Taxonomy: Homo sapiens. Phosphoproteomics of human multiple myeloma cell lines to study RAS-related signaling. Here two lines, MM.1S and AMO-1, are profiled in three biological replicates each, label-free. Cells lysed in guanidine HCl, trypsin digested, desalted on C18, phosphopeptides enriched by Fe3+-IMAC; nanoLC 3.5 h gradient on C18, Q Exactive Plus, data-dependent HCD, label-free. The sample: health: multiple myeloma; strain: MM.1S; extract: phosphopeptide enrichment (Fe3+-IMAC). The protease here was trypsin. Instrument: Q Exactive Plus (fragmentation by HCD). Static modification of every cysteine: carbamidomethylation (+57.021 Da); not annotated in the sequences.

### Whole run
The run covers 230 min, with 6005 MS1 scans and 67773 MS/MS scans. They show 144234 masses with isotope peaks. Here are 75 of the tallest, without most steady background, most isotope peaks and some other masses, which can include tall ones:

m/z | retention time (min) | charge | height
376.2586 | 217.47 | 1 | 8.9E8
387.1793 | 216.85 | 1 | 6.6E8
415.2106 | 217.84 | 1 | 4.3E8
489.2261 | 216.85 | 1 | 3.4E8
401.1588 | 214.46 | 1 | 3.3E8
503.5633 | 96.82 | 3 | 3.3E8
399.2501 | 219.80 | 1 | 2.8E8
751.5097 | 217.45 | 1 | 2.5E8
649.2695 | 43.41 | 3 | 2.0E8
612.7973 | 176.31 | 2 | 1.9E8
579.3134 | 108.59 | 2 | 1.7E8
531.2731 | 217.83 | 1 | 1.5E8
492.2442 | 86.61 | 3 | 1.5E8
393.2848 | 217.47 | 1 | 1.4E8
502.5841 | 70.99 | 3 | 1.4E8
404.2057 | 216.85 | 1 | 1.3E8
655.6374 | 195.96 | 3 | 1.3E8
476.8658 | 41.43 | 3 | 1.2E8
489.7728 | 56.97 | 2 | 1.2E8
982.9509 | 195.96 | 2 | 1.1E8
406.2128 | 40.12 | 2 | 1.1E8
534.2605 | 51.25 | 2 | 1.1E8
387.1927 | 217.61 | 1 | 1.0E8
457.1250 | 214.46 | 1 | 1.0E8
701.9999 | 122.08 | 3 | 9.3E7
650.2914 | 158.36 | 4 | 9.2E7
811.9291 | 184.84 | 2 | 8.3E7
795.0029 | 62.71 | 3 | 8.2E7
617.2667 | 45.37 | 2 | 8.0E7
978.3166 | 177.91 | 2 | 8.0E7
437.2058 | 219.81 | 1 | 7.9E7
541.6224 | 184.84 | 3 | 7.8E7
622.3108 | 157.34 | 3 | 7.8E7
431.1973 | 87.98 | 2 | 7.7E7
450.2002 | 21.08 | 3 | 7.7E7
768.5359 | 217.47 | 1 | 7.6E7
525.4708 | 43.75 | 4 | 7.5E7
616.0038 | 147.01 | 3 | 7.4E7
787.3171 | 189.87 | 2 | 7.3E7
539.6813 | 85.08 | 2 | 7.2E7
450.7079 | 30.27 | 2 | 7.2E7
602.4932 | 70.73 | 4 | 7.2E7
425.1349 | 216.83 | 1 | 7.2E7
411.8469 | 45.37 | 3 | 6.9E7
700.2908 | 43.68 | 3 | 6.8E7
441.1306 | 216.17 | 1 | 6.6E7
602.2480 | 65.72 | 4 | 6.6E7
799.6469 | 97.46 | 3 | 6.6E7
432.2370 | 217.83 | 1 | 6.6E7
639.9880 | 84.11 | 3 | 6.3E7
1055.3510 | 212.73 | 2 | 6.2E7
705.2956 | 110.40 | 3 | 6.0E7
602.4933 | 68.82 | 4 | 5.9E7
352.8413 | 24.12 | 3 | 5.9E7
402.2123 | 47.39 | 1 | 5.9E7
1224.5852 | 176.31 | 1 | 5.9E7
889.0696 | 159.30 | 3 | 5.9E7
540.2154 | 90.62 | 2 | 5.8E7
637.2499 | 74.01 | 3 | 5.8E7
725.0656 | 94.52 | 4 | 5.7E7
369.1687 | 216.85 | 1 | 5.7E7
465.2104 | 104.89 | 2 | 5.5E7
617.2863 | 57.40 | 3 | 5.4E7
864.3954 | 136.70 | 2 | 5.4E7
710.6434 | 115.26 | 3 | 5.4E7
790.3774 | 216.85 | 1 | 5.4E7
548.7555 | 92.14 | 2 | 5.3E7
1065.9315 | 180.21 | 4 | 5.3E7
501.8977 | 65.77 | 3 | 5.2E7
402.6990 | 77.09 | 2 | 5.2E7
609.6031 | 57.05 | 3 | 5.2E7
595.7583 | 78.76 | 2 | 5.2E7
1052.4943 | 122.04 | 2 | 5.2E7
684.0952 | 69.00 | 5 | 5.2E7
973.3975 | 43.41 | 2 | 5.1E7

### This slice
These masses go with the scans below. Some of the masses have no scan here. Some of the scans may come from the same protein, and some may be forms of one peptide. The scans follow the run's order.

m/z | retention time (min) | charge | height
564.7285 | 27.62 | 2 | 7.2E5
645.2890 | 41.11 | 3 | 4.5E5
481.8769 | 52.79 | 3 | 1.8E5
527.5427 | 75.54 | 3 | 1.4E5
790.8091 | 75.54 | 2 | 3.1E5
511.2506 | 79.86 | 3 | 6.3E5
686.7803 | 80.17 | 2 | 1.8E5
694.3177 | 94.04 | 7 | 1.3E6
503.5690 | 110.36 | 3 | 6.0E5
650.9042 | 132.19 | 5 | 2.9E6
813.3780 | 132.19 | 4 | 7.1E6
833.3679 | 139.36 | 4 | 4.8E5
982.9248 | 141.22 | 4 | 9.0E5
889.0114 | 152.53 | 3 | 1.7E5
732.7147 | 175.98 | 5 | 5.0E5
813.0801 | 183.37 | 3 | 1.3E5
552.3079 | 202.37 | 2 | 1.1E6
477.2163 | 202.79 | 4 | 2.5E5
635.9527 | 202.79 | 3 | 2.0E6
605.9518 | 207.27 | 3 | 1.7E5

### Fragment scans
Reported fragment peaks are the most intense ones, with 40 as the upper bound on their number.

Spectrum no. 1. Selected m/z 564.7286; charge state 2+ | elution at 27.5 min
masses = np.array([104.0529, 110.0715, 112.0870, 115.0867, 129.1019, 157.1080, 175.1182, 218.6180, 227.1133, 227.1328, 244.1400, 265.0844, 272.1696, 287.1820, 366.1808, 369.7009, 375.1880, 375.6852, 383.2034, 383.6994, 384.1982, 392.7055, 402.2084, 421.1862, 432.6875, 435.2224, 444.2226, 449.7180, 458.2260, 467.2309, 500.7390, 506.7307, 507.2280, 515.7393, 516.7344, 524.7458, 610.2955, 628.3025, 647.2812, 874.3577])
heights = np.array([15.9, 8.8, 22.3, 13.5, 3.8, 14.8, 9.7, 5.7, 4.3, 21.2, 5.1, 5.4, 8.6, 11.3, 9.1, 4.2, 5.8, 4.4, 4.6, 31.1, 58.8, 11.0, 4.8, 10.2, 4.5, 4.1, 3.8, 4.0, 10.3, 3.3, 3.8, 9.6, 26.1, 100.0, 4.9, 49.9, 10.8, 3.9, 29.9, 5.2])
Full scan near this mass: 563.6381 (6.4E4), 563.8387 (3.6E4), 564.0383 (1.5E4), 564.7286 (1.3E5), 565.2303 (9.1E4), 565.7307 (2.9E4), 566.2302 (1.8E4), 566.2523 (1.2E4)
Candidates: {"RSAS(+79.97)PERMD": "high, 98%"}
Fragment ions: 265.0844: y2, 421.1862: y3, 647.2812: y5, 244.1400: b2, 432.6875: b7++, 227.1133: b2-NH3, 384.1982: b4-H3PO4, 610.2955: b6-H3PO4, 383.6994: b7-H3PO4++, 287.1820: a3, 515.7393: prec-H3PO4++, 383.2034: PER internal, 104.0529: immonium M, 112.0870: immonium R-NH3

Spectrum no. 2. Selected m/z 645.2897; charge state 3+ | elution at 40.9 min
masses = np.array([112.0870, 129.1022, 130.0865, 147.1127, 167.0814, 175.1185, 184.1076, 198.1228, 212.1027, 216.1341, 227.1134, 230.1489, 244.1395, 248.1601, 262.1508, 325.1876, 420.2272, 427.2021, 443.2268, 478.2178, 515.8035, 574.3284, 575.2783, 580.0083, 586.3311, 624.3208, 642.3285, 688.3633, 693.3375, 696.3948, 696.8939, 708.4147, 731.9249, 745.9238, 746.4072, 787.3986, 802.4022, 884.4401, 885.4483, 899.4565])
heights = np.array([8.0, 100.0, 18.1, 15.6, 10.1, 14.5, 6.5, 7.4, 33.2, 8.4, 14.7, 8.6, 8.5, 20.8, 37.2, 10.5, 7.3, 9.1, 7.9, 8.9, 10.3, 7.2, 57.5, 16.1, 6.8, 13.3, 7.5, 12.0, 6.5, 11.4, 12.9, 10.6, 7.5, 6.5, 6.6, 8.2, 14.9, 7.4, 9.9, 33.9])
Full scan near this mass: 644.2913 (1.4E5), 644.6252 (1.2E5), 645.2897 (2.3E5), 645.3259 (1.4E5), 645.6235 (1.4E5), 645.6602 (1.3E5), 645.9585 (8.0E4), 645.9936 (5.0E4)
Candidates: {"SRS(+79.97)NSKS(+79.97)KPNLPSESR": "low, 55%", "SRSNS(+79.97)KS(+79.97)KPNLPSESR": "very low, 30%", "SRS(+79.97)NS(+79.97)KSKPNLPSESR": "very low, 10%"}
The peaks do not settle the modification site.
Fragment ions (best match): 175.1185: y1, 262.1508: y2, 575.2783: y5, 688.3633: y6, 802.4022: y7, 899.4565: y8, 244.1395: b2, 227.1134: b2-NH3, 427.2021: b4-H3PO4, 642.3285: b6-H3PO4, 325.1876: PNL internal, 112.0870: immonium R-NH3

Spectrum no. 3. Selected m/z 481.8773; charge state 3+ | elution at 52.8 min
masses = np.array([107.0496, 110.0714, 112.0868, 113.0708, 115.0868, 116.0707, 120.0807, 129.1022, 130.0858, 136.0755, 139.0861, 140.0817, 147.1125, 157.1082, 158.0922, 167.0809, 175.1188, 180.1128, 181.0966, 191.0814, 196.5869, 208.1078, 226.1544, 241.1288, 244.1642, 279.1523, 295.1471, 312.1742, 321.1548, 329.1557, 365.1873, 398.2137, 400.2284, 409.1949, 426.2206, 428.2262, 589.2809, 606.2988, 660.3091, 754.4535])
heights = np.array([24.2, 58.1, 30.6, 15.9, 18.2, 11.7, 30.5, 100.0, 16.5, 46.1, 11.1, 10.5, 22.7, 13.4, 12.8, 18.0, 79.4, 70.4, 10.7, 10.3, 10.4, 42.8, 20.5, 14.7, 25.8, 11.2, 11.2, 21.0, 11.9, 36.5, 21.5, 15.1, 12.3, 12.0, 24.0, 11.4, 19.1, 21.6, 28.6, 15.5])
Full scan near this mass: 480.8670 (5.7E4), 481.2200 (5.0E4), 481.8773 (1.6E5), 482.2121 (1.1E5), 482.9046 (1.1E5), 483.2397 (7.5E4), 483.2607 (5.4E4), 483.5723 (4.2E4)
Candidates: {"GDRVYS(+79.97)PYNHR": "high, 98%"}
Fragment ions: 175.1188: y1, 312.1742: y2, 426.2206: y3, 589.2809: y4, 295.1471: y4++, 329.1557: b3, 428.2262: b4, 157.1082: y1-H2O, 158.0922: y1-NH3, 409.1949: y3-NH3, 660.3091: b6-H3PO4, 400.2284: a4, 110.0714: immonium H, 112.0868: immonium R-NH3, 136.0755: immonium Y

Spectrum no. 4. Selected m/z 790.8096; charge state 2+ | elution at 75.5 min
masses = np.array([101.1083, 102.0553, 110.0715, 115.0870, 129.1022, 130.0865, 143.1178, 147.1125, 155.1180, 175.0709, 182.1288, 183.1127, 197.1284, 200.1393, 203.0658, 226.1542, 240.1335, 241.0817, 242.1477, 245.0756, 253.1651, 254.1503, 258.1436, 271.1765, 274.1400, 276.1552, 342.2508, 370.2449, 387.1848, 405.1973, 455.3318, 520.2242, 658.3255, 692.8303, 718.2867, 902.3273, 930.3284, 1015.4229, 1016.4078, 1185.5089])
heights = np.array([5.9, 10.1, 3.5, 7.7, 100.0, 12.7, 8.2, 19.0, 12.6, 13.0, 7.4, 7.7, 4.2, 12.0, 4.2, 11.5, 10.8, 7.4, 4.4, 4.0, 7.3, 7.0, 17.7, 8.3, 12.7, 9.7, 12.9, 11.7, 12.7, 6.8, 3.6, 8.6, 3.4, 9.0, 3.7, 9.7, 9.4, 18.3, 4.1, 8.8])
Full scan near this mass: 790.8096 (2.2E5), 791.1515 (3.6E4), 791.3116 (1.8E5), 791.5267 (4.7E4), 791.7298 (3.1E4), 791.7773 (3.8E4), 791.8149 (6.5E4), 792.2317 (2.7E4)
Candidates: {"KAAVLS(+79.97)DS(+79.97)EDEEK": "high, 99%"}
Fragment ions: 147.1125: y1, 276.1552: y2, 405.1973: y3, 520.2242: y4, 200.1393: b2, 271.1765: b3, 370.2449: b4, 129.1022: y1-H2O, 130.0865: y1-NH3, 258.1436: y2-H2O, 387.1848: y3-H2O, 718.2867: y6-H3PO4, 182.1288: b2-H2O, 183.1127: b2-NH3, 253.1651: b3-H2O, 254.1503: b3-NH3, 101.1083: a1, 342.2508: a4, 242.1477: AAV internal, 102.0553: immonium E

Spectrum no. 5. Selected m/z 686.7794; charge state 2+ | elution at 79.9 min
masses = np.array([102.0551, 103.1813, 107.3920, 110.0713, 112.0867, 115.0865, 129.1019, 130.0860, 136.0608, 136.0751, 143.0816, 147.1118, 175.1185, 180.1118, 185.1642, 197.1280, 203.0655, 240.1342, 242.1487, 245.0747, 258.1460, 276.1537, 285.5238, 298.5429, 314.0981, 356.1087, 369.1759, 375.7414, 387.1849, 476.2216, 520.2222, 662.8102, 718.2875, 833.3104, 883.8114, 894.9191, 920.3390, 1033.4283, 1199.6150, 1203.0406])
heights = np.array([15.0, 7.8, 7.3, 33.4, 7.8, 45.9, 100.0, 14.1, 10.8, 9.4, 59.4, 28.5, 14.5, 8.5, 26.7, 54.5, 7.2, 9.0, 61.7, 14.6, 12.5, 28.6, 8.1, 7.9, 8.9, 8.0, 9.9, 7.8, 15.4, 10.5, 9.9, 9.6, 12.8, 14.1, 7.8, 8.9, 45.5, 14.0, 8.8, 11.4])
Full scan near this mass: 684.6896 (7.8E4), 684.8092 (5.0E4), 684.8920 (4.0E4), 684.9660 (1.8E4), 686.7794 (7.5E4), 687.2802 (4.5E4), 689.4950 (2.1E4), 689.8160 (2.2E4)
Against scan 4, the neutral mass is about 208.06 Da lighter. Shared peaks include that scan's y1, y2 and y4.
Candidates: {"AAVLSDS(+79.97)EDEEK": "fairly high, 95%"}
Fragment ions: 147.1118: y1, 276.1537: y2, 520.2222: y4, 143.0816: b2, 242.1487: b3, 129.1019: y1-H2O, 130.0860: y1-NH3, 258.1460: y2-H2O, 387.1849: y3-H2O, 718.2875: y6-H3PO4, 833.3104: y7-H3PO4, 920.3390: y8-H3PO4, 1033.4283: y9-H3PO4, 115.0865: a2, 203.0655: SD internal, 245.0747: ED internal, 102.0551: immonium E

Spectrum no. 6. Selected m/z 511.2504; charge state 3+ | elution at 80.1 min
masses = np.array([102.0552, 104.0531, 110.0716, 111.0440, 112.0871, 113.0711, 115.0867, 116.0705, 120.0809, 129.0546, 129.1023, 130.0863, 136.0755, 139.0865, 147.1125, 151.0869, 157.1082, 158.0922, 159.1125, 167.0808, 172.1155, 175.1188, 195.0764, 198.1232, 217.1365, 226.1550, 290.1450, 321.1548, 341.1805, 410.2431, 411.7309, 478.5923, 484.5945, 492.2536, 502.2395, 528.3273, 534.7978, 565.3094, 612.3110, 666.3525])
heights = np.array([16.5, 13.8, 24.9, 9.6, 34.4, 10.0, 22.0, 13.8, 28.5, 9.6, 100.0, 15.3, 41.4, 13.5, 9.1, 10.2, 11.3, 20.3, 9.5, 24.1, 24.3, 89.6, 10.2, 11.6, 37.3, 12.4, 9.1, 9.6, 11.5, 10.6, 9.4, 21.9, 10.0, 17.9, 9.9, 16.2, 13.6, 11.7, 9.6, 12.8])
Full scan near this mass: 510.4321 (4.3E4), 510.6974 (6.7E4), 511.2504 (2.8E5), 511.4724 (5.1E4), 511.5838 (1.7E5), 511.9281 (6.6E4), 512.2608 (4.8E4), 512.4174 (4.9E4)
Candidates: {"RAS(+79.97)LSDRTNLYR": "fairly high, 85%", "RASLS(+79.97)DRTNLYR": "very low, 15%"}
The peaks do not settle the modification site.
Fragment ions (best match): 175.1188: y1, 565.3094: y4, 666.3525: y5, 411.7309: y6++, 157.1082: y1-H2O, 158.0922: y1-NH3, 321.1548: y2-NH3, 410.2431: b4-H3PO4, 612.3110: b6-H3PO4, 492.2536: b9-H3PO4++, 478.5923: prec-H3PO4+++, 112.0871: immonium R-NH3, 136.0755: immonium Y

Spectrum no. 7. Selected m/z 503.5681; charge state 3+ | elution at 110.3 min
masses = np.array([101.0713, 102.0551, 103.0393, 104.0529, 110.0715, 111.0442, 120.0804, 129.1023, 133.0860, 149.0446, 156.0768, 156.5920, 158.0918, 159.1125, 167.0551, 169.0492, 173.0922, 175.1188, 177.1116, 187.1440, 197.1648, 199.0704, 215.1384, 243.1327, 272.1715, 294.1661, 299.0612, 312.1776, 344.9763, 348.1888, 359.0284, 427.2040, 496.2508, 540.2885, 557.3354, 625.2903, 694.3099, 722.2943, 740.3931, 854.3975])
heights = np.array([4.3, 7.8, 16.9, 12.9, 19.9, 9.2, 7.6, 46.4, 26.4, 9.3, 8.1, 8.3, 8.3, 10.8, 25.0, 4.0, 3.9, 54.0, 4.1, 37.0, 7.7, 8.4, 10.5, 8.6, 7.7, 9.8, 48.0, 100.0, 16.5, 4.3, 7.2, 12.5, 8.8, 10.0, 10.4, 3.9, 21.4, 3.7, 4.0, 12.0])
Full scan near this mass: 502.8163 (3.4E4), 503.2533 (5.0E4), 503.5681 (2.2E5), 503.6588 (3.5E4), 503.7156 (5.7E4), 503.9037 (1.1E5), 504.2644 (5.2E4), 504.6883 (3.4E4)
Candidates: {"KLESVGS(+79.97)GMLDHR": "fairly high, 90%", "KLES(+79.97)VGSGMLDHR": "very low, 5%"}
The peaks do not settle the modification site.
Fragment ions (best match): 175.1188: y1, 312.1776: y2, 156.5920: y2++, 427.2040: y3, 540.2885: y4, 158.0918: y1-NH3, 294.1661: y2-H2O, 854.3975: y8-H3PO4, 177.1116: b3-H2O++, 740.3931: b8-H3PO4, 215.1384: LE-CO internal, 243.1327: LE internal, 102.0551: immonium E, 104.0529: immonium M, 110.0715: immonium H

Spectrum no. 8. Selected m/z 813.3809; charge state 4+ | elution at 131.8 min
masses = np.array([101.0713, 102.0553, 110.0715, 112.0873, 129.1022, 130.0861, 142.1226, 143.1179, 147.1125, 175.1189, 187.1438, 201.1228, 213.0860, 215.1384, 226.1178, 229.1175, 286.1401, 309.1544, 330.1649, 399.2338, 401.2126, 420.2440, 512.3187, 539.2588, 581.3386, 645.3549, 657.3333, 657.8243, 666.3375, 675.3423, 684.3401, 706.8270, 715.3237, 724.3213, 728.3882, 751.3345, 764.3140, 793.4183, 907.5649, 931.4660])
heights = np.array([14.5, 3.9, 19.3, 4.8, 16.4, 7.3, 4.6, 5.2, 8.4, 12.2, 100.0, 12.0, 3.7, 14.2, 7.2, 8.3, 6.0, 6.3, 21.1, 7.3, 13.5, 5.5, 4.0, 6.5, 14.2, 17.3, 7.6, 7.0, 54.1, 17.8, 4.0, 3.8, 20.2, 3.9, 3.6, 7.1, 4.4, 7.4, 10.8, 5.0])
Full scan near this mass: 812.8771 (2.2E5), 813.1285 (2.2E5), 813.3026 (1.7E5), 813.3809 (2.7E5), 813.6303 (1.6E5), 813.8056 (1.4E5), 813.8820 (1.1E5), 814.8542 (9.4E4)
Candidates: {"TIDLGAAAHYTGDKASPDQNASTHT(+79.97)PQSSVK picked at isotope +2": "very low, 25%", "TIDLGAAAHYTGDKAS(+79.97)PDQNASTHTPQSSVK picked at isotope +2": "very low, 15%", "TIDLGAAAHYTGDKASPDQNAS(+79.97)THTPQSSVK picked at isotope +2": "very low, 10%"}
The peaks do not settle the modification site.
Fragment ions (best match): 147.1125: y1, 420.2440: y4, 645.3549: y6, 215.1384: b2, 330.1649: b3, 129.1022: y1-H2O, 130.0861: y1-NH3, 728.3882: y7-H3PO4, 187.1438: a2, 201.1228: ID-CO internal, 213.0860: PD internal, 226.1178: PQ internal, 229.1175: ID internal, 286.1401: DLG internal, 101.0713: immonium Q, 110.0715: immonium H

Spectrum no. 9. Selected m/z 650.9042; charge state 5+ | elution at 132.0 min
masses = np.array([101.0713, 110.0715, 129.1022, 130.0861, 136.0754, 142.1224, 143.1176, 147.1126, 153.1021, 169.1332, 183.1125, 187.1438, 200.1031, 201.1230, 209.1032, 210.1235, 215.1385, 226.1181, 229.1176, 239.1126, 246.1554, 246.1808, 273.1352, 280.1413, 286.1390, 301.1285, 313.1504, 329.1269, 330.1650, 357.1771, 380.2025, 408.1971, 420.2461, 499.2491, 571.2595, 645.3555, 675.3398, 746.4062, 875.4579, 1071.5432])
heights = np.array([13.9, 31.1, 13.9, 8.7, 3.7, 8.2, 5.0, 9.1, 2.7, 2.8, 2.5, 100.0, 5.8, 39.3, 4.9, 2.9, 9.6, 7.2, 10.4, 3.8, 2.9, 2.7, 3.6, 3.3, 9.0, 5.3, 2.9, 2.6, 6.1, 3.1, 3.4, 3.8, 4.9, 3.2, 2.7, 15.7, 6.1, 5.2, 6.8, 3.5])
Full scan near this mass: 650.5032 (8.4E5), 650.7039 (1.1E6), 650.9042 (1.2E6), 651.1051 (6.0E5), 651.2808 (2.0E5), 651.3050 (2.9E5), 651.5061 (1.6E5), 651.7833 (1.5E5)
Candidates: {"TIDLGAAAHYTGDKAS(+79.97)PDQNASTHTPQSSVK picked at isotope +2": "medium, 70%", "TIDLGAAAHYT(+79.97)GDKASPDQNASTHTPQSSVK picked at isotope +2": "very low, 10%", "TIDLGAAAHY(+79.97)TGDKASPDQNASTHTPQSSVK picked at isotope +2": "very low, 5%"}
The peaks do not settle the modification site.
Fragment ions (best match): 147.1126: y1, 246.1808: y2, 420.2461: y4, 645.3555: y6, 746.4062: y7, 1071.5432: y10, 215.1385: b2, 330.1650: b3, 129.1022: y1-H2O, 130.0861: y1-NH3, 187.1438: a2, 200.1031: GAA internal, 201.1230: ID-CO internal, 209.1032: AH internal, 226.1181: PQ internal, 229.1176: ID internal, 239.1126: TH internal, 273.1352: HY-CO internal, 280.1413: AAH internal, 286.1390: DLG internal, 301.1285: HY internal, 313.1504: PQS internal, 357.1771: DLGA internal, 499.2491: PQSSV internal, 101.0713: immonium Q, 110.0715: immonium H, 136.0754: immonium Y

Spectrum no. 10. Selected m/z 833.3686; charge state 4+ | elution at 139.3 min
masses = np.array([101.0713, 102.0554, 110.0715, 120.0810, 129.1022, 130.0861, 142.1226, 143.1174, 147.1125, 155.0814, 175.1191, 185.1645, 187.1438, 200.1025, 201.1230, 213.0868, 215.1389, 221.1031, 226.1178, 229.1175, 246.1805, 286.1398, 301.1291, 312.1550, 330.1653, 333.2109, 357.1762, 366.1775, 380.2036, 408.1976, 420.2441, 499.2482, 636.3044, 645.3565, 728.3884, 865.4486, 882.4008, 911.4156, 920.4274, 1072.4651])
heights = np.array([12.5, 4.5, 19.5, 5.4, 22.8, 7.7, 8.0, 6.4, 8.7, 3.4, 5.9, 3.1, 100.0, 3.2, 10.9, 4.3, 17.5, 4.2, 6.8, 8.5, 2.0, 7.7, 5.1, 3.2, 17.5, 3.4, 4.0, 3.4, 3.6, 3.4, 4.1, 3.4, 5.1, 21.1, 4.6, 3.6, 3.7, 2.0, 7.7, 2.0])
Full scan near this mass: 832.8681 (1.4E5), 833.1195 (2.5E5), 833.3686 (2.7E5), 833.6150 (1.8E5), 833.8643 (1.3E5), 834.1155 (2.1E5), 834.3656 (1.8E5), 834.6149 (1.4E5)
Candidates: {"TIDLGAAAHYTGDKAS(+79.97)PDQNASTHT(+79.97)PQSSVK picked at isotope +2": "low, 50%", "TIDLGAAAHYTGDKASPDQNAS(+79.97)THT(+79.97)PQSSVK picked at isotope +2": "very low, 10%", "TIDLGAAAHYT(+79.97)GDKASPDQNASTHT(+79.97)PQSSVK picked at isotope +2": "very low, 10%", "TIDLGAAAHY(+79.97)TGDKASPDQNASTHT(+79.97)PQSSVK picked at isotope +2": "very low, 5%"}
The peaks do not settle the modification site.
Fragment ions (best match): 147.1125: y1, 246.1805: y2, 333.2109: y3, 420.2441: y4, 645.3565: y6, 215.1389: b2, 330.1653: b3, 129.1022: y1-H2O, 130.0861: y1-NH3, 728.3884: y7-H3PO4, 865.4486: y8-H3PO4, 312.1550: b3-H2O, 187.1438: a2, 200.1025: GAA internal, 201.1230: ID-CO internal, 213.0868: PD internal, 226.1178: PQ internal, 229.1175: ID internal, 286.1398: DLG internal, 301.1291: HY internal, 357.1762: DLGA internal, 499.2482: PQSSV internal, 101.0713: immonium Q, 110.0715: immonium H

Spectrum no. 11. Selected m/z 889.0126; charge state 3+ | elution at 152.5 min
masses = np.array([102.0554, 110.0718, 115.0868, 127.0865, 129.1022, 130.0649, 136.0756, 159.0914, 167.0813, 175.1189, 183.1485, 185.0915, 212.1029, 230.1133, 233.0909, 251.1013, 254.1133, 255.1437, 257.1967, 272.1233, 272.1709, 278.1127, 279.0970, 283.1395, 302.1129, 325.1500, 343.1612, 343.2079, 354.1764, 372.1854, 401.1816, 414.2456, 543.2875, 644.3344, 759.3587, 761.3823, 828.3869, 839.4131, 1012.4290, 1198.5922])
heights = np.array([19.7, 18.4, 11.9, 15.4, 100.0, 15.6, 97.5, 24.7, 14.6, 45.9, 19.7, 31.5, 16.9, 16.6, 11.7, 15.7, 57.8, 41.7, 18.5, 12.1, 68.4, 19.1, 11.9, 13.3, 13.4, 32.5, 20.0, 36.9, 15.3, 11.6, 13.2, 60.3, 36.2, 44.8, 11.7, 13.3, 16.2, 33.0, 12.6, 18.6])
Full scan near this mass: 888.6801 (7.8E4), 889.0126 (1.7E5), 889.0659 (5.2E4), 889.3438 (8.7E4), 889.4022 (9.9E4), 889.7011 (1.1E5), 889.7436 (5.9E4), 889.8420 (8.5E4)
Candidates: {"KKVWDYNYDDES(+79.97)DS(+79.97)DTEAAPR picked at isotope +1": "low, 45%", "KKVWDYNY(+79.97)DDESDS(+79.97)DTEAAPR picked at isotope +1": "very low, 20%", "KKVWDY(+79.97)NYDDESDS(+79.97)DTEAAPR picked at isotope +1": "very low, 20%"}
The peaks do not settle the modification site.
Fragment ions (best match): 175.1189: y1, 272.1709: y2, 343.2079: y3, 414.2456: y4, 543.2875: y5, 644.3344: y6, 759.3587: y7, 257.1967: b2, 129.1022: b2++, 255.1437: y2-NH3, 828.3869: y8-H3PO4, 251.1013: DY-CO internal, 254.1133: EAA-H2O internal, 272.1233: EAA internal, 278.1127: YN internal, 279.0970: DY internal, 302.1129: WD internal, 401.1816: VWD internal, 102.0554: immonium E, 136.0756: immonium Y, 159.0914: immonium W

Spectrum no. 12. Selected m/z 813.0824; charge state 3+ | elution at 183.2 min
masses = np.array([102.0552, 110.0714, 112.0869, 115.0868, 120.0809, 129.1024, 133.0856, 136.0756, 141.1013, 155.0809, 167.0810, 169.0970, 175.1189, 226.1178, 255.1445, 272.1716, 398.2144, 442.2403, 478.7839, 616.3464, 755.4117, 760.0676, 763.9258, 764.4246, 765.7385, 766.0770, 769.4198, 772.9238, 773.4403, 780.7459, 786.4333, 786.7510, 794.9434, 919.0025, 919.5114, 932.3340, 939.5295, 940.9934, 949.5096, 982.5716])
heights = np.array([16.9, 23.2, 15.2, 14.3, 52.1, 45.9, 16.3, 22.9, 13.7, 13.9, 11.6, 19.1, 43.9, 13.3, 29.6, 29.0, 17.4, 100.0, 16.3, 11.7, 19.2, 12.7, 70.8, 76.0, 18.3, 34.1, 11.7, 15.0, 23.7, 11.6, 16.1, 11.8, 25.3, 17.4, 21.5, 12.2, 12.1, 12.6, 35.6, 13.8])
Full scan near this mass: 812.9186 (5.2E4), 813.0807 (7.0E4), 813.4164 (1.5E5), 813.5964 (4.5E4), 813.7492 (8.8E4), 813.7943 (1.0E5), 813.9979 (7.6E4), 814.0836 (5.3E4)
Candidates: {"RTTT(+79.97)PPDSGVLFEGLGISTRPR": "medium, 80%", "RT(+79.97)TTPPDSGVLFEGLGISTRPR": "very low, 5%"}
The peaks do not settle the modification site.
Fragment ions (best match): 175.1189: y1, 272.1716: y2, 616.3464: y5, 478.7839: y9++, 794.9434: y15++, 949.5096: y18++, 255.1445: y2-NH3, 939.5295: y9-NH3, 786.4333: y15-NH3++, 940.9934: y18-NH3++, 442.2403: b4-H3PO4, 102.0552: immonium E, 112.0869: immonium R-NH3, 120.0809: immonium F

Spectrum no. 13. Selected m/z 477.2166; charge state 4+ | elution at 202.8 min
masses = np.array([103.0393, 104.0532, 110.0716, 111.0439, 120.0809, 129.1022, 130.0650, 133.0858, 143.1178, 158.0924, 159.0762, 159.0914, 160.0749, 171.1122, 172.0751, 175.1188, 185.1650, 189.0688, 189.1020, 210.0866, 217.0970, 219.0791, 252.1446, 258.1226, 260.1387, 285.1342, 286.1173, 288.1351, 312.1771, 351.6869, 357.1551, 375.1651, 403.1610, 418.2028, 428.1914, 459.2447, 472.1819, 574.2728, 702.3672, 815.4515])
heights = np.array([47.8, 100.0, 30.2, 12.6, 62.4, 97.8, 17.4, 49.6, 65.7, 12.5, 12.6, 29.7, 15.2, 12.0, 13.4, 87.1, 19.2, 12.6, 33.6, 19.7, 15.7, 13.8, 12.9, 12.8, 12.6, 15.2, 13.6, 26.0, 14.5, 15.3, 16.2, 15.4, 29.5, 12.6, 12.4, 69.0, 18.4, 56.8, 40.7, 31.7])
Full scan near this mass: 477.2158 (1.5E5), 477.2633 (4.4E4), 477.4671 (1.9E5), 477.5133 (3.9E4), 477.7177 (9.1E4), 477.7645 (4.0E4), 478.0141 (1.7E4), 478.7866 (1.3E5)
Candidates: {"ASS(+79.97)FADMMGILKDFHR": "fairly high, 90%", "AS(+79.97)SFADMMGILKDFHR": "very low, 10%"}
The peaks do not settle the modification site.
Fragment ions (best match): 175.1188: y1, 312.1771: y2, 459.2447: y3, 574.2728: y4, 702.3672: y5, 351.6869: y5++, 815.4515: y6, 159.0762: b2, 158.0924: y1-NH3, 375.1651: b4-H3PO4, 143.1178: GI-CO internal, 171.1122: GI internal, 189.0688: MG internal, 285.1342: FH internal, 104.0532: immonium M, 110.0716: immonium H, 120.0809: immonium F

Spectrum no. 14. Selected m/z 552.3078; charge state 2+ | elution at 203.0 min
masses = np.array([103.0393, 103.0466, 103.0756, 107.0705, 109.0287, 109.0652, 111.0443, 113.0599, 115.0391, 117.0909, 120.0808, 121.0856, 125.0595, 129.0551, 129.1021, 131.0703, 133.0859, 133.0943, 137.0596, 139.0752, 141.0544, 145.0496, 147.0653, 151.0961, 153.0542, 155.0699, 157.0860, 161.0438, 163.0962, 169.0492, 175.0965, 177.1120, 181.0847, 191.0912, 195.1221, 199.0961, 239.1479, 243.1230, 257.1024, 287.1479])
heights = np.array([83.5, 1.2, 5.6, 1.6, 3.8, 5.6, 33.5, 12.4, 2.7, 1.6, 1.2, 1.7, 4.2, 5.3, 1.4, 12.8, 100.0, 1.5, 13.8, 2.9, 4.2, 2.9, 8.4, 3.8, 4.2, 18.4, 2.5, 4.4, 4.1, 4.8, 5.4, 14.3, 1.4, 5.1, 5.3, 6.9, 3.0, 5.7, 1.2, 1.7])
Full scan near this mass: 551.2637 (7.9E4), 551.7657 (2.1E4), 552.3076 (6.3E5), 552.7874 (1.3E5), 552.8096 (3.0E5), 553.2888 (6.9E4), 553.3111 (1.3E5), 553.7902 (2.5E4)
Candidates: unknown

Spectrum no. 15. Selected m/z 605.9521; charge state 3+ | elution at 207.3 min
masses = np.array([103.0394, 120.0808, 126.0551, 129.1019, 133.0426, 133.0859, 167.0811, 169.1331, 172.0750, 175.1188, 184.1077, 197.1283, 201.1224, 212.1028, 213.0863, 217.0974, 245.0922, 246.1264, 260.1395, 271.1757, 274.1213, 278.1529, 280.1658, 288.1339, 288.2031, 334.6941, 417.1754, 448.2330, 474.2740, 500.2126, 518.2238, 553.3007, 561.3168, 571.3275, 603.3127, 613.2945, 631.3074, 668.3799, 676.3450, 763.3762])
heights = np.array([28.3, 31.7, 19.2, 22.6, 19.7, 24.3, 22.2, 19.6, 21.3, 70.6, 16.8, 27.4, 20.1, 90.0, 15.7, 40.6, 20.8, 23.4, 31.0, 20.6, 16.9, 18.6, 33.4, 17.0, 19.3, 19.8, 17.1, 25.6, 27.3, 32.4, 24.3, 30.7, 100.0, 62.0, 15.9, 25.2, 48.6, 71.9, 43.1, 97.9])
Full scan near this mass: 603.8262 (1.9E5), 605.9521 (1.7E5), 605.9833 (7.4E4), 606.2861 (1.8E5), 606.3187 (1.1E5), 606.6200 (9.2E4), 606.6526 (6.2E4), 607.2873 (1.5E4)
Candidates: {"AS(+79.97)FETLPNISDLCLR": "medium, 65%", "ASFET(+79.97)LPNISDLCLR": "very low, 30%"}
The peaks do not settle the modification site.
Fragment ions (best match): 175.1188: y1, 288.2031: y2, 448.2330: y3, 561.3168: y4, 676.3450: y5, 763.3762: y6, 271.1757: y2-NH3, 288.1339: b3-H3PO4, 417.1754: b4-H3PO4, 518.2238: b5-H3PO4, 631.3074: b6-H3PO4, 120.0808: immonium F, 133.0426: immonium C(cam)

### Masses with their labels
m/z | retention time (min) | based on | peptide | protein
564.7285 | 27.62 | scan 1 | RSAS(+79.97)PERMD | SRSF7
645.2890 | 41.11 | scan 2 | SRS(+79.97)NSKS(+79.97)KPNLPSESR (site uncertain) | SRSF4
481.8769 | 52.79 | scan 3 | GDRVYS(+79.97)PYNHR | TOPORS
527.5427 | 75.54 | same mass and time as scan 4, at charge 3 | KAAVLS(+79.97)DS(+79.97)EDEEK | IWS1
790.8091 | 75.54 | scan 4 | KAAVLS(+79.97)DS(+79.97)EDEEK | IWS1
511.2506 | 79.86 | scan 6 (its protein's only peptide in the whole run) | RAS(+79.97)LSDRTNLYR (site uncertain) | PPP1R16B (rests on one peptide)
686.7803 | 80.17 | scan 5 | AAVLSDS(+79.97)EDEEK | IWS1
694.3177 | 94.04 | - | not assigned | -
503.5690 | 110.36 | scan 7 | KLESVGS(+79.97)GMLDHR (site uncertain) | APBA2
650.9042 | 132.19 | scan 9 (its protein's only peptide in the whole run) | TIDLGAAAHYTGDKAS(+79.97)PDQNASTHTPQSSVK picked at isotope +2 (site uncertain) | CLINT1 (rests on one peptide)
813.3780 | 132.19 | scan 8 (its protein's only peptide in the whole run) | TIDLGAAAHYTGDKASPDQNASTHT(+79.97)PQSSVK picked at isotope +2 (only a guess) | CLINT1, if the peptide is right (rests on one peptide)
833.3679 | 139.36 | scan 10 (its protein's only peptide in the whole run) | TIDLGAAAHYTGDKAS(+79.97)PDQNASTHT(+79.97)PQSSVK picked at isotope +2 (uncertain) | CLINT1, if the peptide is right (rests on one peptide)
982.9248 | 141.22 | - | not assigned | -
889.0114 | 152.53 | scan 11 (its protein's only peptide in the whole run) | KKVWDYNYDDES(+79.97)DS(+79.97)DTEAAPR picked at isotope +1 (site uncertain) | IFNAR2 (rests on one peptide)
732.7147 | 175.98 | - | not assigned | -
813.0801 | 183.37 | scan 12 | RTTT(+79.97)PPDSGVLFEGLGISTRPR (site uncertain) | TOPORS
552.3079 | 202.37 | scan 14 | not assigned | -
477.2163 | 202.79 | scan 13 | ASS(+79.97)FADMMGILKDFHR (site uncertain) | MTFR1L
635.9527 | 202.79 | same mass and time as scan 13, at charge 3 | ASS(+79.97)FADMMGILKDFHR (site uncertain) | MTFR1L
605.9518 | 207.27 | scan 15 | AS(+79.97)FETLPNISDLCLR (site uncertain) | MTFR1L

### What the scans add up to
- Scans 3 and 12: 2 peptides of E3 ubiquitin-protein ligase Topors (TOPORS, Q9NS56). These scans cover residues 202-223 and 580-590 of its 1045 residues.
- Scans 4 and 5: 2 peptides of Protein IWS1 homolog (IWS1, Q96ST2). These scans cover residues 393-405 of its 819 residues.
- Scans 13 and 15: 2 peptides of Mitochondrial fission regulator 1-like (MTFR1L, Q9H019). These scans cover residues 40-54 and 236-251 of its 292 residues.